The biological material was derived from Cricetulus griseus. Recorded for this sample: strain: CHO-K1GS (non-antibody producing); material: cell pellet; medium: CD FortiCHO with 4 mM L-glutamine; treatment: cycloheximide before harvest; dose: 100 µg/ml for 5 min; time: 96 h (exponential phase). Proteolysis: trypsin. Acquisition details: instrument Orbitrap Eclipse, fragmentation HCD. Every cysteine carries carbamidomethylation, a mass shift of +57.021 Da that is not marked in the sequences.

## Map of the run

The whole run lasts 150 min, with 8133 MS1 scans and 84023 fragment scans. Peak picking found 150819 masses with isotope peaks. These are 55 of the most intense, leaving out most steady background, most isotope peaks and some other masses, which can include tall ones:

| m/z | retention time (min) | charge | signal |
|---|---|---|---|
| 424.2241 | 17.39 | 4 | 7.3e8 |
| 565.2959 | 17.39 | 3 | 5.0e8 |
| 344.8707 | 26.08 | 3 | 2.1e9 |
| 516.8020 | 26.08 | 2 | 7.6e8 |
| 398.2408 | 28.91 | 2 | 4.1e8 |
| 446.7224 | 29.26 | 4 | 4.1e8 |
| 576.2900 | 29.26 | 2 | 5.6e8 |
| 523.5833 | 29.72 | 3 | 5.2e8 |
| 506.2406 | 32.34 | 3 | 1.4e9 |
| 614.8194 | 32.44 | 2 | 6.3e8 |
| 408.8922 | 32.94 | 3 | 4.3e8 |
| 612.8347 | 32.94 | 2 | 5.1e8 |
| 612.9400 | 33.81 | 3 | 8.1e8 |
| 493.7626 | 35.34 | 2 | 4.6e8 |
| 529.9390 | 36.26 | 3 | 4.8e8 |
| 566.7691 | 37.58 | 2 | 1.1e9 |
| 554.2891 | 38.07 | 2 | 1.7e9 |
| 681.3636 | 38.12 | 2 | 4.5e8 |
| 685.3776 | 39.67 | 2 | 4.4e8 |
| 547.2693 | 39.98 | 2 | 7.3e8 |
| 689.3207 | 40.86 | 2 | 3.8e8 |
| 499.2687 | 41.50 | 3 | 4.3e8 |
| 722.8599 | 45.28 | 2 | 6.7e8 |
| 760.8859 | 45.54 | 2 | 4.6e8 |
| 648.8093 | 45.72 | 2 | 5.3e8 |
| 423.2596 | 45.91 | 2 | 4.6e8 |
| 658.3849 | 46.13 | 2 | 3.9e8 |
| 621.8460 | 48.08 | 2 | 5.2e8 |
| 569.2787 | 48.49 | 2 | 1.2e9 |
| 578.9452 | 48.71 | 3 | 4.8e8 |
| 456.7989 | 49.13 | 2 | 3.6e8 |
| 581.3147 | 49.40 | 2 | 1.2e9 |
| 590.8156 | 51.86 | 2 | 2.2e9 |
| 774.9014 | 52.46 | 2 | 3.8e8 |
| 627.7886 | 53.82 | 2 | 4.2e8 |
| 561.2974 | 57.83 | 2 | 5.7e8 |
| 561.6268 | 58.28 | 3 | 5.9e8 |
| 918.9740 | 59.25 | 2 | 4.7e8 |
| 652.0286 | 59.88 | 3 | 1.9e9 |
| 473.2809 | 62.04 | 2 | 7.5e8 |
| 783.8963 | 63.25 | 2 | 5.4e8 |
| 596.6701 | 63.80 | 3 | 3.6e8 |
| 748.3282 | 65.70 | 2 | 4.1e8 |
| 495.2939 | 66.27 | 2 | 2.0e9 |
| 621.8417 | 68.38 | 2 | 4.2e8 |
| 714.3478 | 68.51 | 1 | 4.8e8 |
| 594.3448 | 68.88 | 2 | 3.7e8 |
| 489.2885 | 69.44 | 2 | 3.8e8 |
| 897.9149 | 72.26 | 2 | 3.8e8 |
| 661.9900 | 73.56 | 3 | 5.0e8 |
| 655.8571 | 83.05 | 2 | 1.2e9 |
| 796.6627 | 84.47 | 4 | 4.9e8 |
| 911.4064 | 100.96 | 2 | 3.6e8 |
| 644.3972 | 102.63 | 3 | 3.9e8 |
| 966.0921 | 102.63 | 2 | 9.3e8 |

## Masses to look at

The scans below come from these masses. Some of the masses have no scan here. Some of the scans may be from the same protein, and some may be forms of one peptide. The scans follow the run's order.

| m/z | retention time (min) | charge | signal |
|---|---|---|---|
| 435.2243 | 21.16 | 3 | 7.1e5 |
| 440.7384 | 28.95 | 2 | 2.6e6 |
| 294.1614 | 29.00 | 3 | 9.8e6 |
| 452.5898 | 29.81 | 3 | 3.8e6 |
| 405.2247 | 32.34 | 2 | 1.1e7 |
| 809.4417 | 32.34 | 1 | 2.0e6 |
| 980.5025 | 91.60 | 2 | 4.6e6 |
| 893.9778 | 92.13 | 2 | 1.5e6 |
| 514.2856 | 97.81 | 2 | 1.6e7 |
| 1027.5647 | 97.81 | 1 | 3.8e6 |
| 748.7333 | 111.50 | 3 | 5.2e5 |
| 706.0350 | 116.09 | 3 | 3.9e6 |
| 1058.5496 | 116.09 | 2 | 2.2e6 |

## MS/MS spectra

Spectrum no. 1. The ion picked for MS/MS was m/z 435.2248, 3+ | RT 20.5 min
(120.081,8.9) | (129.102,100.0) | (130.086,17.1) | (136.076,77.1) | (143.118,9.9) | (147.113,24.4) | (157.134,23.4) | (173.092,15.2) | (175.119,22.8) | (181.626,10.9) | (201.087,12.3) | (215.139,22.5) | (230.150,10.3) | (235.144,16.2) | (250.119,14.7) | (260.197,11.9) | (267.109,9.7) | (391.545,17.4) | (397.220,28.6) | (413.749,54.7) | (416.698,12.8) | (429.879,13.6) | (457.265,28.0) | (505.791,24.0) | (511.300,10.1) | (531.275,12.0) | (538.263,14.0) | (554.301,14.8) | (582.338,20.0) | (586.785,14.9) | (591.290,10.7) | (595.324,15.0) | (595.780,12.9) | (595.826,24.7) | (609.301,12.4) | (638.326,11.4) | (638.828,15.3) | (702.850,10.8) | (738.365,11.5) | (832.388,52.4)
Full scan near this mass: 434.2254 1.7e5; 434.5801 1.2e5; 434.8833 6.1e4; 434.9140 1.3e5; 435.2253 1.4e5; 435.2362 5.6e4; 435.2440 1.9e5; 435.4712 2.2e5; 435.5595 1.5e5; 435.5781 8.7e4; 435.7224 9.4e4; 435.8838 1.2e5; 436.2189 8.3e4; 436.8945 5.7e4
Marked peaks:
mz,ion
147.113,y_1 +K
260.197,y_2 +L
832.388,y_7
416.698,y_7^2
531.275,y_9^2 +TK
129.102,y_1-H2O
130.086,y_1-NH3
586.785,y_10-H2O^2
215.139,a_2
Possible sequences:
- IETKPCGEELK (99%)
Looks chimeric with: ALEHSALAINHK, 3+, precursor 435.24. Ions: y_4 511.300, b_5 538.263, y_5 582.338, b_6 609.301

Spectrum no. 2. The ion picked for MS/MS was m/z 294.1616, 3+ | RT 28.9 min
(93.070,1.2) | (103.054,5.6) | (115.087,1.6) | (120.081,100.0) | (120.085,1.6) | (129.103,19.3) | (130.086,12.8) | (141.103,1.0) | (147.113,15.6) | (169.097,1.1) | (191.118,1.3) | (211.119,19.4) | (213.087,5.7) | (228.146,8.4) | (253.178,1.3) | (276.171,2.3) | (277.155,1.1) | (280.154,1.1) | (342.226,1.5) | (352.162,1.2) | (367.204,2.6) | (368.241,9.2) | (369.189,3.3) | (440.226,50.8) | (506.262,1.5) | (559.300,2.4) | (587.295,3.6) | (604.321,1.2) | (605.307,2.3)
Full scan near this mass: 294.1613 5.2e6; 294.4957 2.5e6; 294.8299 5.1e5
Marked peaks:
mz,ion
147.113,y_1 +K
506.262,y_4 +PDF
367.204,y_6^2 +AR
587.295,b_5
129.103,y_1-H2O
130.086,y_1-NH3
276.171,y_2-H2O
277.155,y_2-NH3
191.118,a_2
559.300,a_5
213.087,int(PD)
228.146,int(AR)
369.189,int(RPD)
440.226,int(ARPD)
120.081,imm(F)
Possible sequences:
- FARPDFK (99%)

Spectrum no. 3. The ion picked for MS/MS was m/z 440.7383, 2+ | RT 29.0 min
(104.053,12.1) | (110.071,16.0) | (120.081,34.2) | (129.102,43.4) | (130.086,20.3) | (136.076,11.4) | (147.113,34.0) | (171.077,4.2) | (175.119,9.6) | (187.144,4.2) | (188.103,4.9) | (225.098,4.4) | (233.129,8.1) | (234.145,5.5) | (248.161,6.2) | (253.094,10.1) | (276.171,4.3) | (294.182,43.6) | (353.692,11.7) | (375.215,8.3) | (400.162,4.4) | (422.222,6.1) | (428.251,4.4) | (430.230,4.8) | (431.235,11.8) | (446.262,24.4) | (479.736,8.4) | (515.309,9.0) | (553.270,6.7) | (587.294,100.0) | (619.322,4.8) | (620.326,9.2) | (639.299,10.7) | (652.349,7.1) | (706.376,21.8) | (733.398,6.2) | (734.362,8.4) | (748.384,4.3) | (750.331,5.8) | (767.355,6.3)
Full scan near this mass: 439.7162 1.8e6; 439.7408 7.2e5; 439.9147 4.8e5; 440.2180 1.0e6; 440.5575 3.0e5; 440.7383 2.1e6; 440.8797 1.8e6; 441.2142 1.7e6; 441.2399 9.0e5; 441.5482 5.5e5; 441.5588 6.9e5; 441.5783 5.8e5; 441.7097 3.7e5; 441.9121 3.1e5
Marked peaks:
mz,ion
147.113,y_1 +K
294.182,y_2 +F
733.398,y_6
375.215,b_3 +FAR
587.294,b_5 +PD
734.362,b_6 +F
129.102,y_1-H2O
130.086,y_1-NH3
276.171,y_2-H2O
120.081,imm(F)
Possible sequences:
- FARPDFK (99%)

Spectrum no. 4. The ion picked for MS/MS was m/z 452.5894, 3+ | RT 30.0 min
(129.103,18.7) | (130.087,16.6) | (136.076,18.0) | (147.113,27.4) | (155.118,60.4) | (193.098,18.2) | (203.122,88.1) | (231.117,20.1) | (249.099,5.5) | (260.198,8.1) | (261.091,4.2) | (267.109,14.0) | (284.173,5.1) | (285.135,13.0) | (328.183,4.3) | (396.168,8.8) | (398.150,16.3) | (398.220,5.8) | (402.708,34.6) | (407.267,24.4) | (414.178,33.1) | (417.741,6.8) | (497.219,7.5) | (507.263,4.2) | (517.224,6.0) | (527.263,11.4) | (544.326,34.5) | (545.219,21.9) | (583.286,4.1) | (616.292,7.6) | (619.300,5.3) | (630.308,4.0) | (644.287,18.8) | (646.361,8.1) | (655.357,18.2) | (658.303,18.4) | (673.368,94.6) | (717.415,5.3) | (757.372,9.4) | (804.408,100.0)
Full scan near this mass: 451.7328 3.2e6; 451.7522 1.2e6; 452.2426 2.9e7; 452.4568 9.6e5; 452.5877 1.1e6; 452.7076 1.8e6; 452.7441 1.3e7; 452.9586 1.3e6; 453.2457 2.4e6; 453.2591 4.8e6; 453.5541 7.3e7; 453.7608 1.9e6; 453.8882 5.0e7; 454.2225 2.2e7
Marked peaks: no assignments
Possible sequences: unassigned
Seems to contain ions of: VMEHFIK, 2+, precursor 452.24. Ions: y_1 147.113, b_2 231.117, y_2 260.198, y_3 407.267, b_4 497.219, y_4 544.326, b_5 644.287, y_5 673.368, b_6 757.372, y_6 804.408

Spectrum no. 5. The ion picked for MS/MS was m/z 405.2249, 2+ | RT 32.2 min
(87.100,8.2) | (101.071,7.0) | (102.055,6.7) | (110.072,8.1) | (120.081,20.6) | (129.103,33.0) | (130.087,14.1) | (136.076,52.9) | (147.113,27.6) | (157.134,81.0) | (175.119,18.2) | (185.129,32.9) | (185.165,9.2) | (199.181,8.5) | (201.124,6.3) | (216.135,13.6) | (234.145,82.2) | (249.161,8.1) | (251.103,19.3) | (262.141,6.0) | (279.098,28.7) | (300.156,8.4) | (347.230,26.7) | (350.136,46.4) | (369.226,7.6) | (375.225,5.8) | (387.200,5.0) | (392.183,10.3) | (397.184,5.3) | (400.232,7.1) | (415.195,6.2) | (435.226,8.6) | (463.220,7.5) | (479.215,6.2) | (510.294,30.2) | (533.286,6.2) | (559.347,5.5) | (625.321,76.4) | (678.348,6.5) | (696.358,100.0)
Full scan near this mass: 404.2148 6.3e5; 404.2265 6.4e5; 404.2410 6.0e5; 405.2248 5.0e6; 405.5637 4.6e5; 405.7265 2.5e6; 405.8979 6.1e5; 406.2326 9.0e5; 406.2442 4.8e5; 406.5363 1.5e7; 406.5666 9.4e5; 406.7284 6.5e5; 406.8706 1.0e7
Marked peaks:
mz,ion
147.113,y_1 +K
234.145,y_2 +S
347.230,y_3 +I
510.294,y_4 +Y
625.321,y_5 +D
696.358,y_6 +A
185.129,b_2 +LA
300.156,b_3 +D
463.220,b_4 +Y
129.103,y_1-H2O
130.087,y_1-NH3
216.135,y_2-H2O
678.348,y_6-H2O
157.134,a_2
435.226,a_4
201.124,int(IS)
251.103,int(DY-CO)
279.098,int(DY)
350.136,int(ADY)
392.183,int(DYI)
479.215,int(DYIS)
136.076,imm(Y)
Possible sequences:
- LADYISK (99%)

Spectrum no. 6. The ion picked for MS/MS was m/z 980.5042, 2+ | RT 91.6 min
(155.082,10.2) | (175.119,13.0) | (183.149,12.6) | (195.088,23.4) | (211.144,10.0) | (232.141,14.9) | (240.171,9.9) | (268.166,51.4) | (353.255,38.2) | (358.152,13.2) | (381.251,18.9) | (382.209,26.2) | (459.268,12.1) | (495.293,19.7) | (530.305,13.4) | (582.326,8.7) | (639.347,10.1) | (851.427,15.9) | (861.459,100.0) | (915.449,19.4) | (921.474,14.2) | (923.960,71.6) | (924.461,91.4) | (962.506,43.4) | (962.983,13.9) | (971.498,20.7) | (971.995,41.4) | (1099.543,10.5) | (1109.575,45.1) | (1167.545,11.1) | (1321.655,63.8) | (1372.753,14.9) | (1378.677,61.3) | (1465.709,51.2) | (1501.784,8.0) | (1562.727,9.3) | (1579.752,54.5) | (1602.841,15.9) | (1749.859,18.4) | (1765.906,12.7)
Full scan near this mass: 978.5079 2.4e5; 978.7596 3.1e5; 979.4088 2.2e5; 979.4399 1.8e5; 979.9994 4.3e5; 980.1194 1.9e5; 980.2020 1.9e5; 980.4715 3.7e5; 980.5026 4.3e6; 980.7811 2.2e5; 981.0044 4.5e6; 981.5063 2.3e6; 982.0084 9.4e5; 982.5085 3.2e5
Marked peaks:
mz,ion
175.119,y_1 +R
232.141,y_2 +G
459.268,y_4 +NL
530.305,y_5 +A
861.459,y_8 +PSF
962.506,y_9 +T
1109.575,y_10 +F
1321.655,y_12 +PD
1378.677,y_13 +G
1465.709,y_14 +S
1579.752,y_15 +N
1749.859,y_17 +GI
923.960,y_18^2 +P
211.144,b_2 +LP
268.166,b_3 +G
381.251,b_4 +I
495.293,b_5 +N
582.326,b_6 +S
639.347,b_7 +G
851.427,b_9 +PD
1099.543,b_11 +FT
1562.727,y_15-NH3
915.449,y_18-NH3^2
183.149,a_2
240.171,a_3
353.255,a_4
971.498,precursor-H2O^2
971.995,precursor-NH3^2
155.082,int(PG)
382.209,int(PGIN)
924.461,y_18^2 iso1
Possible sequences:
- LPGINSGPDFTPSFANLGR (90%)

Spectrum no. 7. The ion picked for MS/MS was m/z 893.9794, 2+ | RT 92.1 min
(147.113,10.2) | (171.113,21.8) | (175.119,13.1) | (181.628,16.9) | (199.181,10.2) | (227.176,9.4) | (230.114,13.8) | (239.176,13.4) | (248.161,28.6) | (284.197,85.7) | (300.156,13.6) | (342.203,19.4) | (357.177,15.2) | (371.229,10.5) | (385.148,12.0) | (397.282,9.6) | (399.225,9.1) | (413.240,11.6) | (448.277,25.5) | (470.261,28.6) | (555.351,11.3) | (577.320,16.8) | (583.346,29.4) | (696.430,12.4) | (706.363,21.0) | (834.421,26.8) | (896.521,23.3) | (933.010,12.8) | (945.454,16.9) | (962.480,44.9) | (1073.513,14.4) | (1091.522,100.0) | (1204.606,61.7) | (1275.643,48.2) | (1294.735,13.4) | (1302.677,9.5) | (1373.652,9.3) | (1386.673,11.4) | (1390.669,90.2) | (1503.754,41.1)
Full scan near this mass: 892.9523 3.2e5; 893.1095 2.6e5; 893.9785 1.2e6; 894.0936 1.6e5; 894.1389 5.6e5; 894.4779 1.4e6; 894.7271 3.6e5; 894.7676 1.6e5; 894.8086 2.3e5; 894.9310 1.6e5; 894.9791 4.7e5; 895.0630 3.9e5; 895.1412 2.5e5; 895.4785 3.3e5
Marked peaks:
mz,ion
147.113,y_1 +K
248.161,y_2 +T
448.277,y_4 +SI
577.320,y_5 +E
706.363,y_6 +E
834.421,y_7 +Q
962.480,y_8 +Q
1091.522,y_9 +E
1204.606,y_10 +L
1275.643,y_11 +A
1390.669,y_12 +D
1503.754,y_13 +L
171.113,b_2 +GI
284.197,b_3 +I
397.282,b_4 +L
583.346,b_6 +DA
696.430,b_7 +L
945.454,y_8-NH3
1073.513,y_9-H2O
1373.652,y_12-NH3
555.351,a_6
199.181,int(II-CO)
227.176,int(II)
300.156,int(LDA)
342.203,int(ILD)
413.240,int(ILDA)
Possible sequences:
- GIILDALEQQEESITK (99%)

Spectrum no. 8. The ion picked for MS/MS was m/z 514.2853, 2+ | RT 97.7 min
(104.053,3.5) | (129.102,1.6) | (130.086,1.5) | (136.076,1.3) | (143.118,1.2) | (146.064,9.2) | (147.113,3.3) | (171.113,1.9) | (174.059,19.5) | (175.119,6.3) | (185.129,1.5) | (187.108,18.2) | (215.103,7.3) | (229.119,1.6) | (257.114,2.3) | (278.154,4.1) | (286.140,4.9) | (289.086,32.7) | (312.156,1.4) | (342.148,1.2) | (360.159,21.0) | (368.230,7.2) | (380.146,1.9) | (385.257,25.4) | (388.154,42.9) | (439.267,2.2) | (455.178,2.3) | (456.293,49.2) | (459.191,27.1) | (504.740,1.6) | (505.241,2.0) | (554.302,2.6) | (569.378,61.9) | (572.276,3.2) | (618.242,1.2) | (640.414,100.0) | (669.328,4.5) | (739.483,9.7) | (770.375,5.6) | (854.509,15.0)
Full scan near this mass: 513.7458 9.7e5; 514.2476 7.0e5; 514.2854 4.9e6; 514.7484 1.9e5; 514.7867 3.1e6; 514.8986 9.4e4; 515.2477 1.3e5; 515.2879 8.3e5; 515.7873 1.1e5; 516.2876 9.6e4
Marked peaks:
mz,ion
175.119,y_1 +R
385.257,y_3 +PL
456.293,y_4 +A
569.378,y_5 +L
640.414,y_6 +A
739.483,y_7 +V
854.509,y_8 +D
174.059,b_1 +[+42.0106]-M
289.086,b_2 +D
388.154,b_3 +V
459.191,b_4 +A
572.276,b_5 +L
368.230,y_3-NH3
439.267,y_4-NH3
146.064,a_1
360.159,a_3
143.118,int(VA-CO)
171.113,int(VA)
185.129,int(AL)
187.108,int(DV-CO)
215.103,int(DV)
286.140,int(DVA)
104.053,imm(M)
Possible sequences:
- [+42.0106]-MDVALAPLR (99%)

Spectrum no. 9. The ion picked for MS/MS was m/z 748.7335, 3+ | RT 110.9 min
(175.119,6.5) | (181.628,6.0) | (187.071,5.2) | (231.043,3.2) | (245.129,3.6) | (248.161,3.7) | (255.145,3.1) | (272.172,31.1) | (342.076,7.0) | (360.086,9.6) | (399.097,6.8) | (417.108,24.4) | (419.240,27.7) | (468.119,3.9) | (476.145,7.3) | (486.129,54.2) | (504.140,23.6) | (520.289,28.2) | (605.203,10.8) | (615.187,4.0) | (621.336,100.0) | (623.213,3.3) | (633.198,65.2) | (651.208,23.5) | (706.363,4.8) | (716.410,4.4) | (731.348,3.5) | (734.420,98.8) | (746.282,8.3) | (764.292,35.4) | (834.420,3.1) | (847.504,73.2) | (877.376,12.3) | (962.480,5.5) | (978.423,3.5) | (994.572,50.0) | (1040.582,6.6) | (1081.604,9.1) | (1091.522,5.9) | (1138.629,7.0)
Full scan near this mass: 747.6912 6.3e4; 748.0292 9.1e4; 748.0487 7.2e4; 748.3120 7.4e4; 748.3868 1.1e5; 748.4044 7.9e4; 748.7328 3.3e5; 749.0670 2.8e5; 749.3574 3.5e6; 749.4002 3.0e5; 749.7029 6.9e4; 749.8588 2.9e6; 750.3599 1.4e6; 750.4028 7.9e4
Compared with scan 7, the neutral mass is about 457.23 Da heavier. Recurring here: that scan's y_2, y_6, y_7, y_8 and y_9. Shifted by that mass: scan 7's b_6 to 1040.582 (b_10 here).
Marked peaks:
mz,ion
248.161,y_2 +TK
706.363,y_6
834.420,y_7 +Q
962.480,y_8 +Q
1091.522,y_9 +E
1040.582,b_10
Possible sequences:
- KTPMGIILDALEQQEESITK (90%)

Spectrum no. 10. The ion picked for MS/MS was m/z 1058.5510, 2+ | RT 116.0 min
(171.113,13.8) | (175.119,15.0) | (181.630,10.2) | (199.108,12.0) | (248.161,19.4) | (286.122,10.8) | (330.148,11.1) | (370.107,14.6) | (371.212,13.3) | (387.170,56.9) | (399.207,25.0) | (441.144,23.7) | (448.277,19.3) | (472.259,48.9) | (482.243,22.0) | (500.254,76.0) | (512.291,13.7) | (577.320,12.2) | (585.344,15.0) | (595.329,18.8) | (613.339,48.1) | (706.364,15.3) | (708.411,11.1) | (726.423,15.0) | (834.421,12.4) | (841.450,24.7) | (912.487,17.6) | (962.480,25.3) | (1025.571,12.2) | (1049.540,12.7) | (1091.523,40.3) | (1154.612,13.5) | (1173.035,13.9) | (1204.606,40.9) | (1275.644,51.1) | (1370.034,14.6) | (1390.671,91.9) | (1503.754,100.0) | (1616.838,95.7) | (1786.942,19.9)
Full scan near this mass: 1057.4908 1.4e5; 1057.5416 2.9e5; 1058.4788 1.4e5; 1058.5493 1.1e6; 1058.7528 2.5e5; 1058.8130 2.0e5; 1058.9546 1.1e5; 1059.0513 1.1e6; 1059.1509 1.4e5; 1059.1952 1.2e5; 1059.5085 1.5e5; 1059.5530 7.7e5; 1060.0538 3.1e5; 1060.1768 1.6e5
Relative to scan 9, this peptide measures about 128.09 Da lighter. Shared peaks include scan 9's y_2, y_6, y_7, y_8 and y_9. Moved by the same mass: that scan's b_10 to 912.487 (b_9 here).
Marked peaks:
mz,ion
248.161,y_2 +TK
448.277,y_4 +SI
577.320,y_5 +E
706.364,y_6 +E
834.421,y_7 +Q
962.480,y_8 +Q
1091.523,y_9 +E
1204.606,y_10 +L
1275.644,y_11 +A
1390.671,y_12 +D
1503.754,y_13 +L
1616.838,y_14 +I
1786.942,y_16 +GI
199.108,b_2 +TP
330.148,b_3 +M
387.170,b_4 +G
500.254,b_5 +I
613.339,b_6 +I
726.423,b_7 +L
841.450,b_8 +D
912.487,b_9 +A
1025.571,b_10 +L
1154.612,b_11 +E
482.243,b_5-H2O
595.329,b_6-H2O
708.411,b_7-H2O
171.113,a_2
472.259,a_5
585.344,a_6
1049.540,precursor-H2O^2
286.122,int(PMG)
399.207,int(PMGI)
512.291,int(PMGII)
Possible sequences:
- TPMGIILDALEQQEESITK (99%)

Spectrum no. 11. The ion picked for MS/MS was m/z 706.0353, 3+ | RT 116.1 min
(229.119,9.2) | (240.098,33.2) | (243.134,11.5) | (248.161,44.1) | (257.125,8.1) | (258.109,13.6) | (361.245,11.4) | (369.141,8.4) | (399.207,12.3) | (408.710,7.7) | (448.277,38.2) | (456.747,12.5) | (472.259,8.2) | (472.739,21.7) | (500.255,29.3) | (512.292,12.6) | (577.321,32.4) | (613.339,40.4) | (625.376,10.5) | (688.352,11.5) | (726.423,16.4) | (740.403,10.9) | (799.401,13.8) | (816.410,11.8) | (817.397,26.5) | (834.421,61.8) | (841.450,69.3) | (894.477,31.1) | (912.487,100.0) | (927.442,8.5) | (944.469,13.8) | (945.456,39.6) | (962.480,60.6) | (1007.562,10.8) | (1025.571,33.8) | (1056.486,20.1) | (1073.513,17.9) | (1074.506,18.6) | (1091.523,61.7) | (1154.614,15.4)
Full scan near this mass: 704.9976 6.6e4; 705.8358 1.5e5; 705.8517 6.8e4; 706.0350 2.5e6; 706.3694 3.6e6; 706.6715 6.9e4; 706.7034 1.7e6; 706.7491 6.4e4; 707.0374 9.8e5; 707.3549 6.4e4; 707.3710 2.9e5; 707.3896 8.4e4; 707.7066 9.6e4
The same neutral mass as scan 10, at another charge and at about the same time. Shared peaks include that scan's b_10, b_11, y_2, y_4, y_5, y_7, y_8 and y_9.
Marked peaks:
mz,ion
248.161,y_2 +TK
361.245,y_3 +I
448.277,y_4 +S
577.321,y_5 +E
834.421,y_7 +QE
962.480,y_8 +Q
1091.523,y_9 +E
500.255,b_5
613.339,b_6 +I
726.423,b_7 +L
841.450,b_8 +D
912.487,b_9 +A
1025.571,b_10 +L
1154.614,b_11 +E
688.352,y_6-H2O
816.410,y_7-H2O
817.397,y_7-NH3
408.710,y_7-H2O^2
944.469,y_8-H2O
945.456,y_8-NH3
472.739,y_8-H2O^2
1073.513,y_9-H2O
1074.506,y_9-NH3
894.477,b_9-H2O
1007.562,b_10-H2O
472.259,a_5
229.119,int(LD)
240.098,int(EQ-H2O)
243.134,int(LE)
257.125,int(QQ)
258.109,int(EQ)
399.207,int(PMGI)
512.292,int(PMGII)
625.376,int(PMGIIL)
Possible sequences:
- TPMGIILDALEQQEESITK (99%)

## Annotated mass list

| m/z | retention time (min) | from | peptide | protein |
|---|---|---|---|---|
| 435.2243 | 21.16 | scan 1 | IETKPCGEELK | Rcl1 |
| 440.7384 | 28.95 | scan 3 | FARPDFK | Arl6ip5 |
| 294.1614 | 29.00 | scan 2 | FARPDFK | Arl6ip5 |
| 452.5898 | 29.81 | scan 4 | unassigned | - |
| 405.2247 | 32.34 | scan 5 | LADYISK | Arl6ip5 |
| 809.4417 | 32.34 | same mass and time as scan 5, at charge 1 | LADYISK | Arl6ip5 |
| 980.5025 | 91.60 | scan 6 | LPGINSGPDFTPSFANLGR | - |
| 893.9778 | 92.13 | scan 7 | GIILDALEQQEESITK | Arl6ip5 |
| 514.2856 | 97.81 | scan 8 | [+42.0106]-MDVALAPLR | Arl6ip5 |
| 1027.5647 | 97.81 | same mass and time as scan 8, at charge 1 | [+42.0106]-MDVALAPLR | Arl6ip5 |
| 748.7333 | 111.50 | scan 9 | KTPMGIILDALEQQEESITK | Arl6ip5 |
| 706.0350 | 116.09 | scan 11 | TPMGIILDALEQQEESITK | Arl6ip5 |
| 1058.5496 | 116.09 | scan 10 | TPMGIILDALEQQEESITK | Arl6ip5 |

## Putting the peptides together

- Scans 2, 3, 5, 7, 8, 9, 10 and 11: 6 peptides of PRA1 family protein (Arl6ip5, G3GS61). These scans cover residues 1-9, 21-27 and 159-185 of its 188 residues.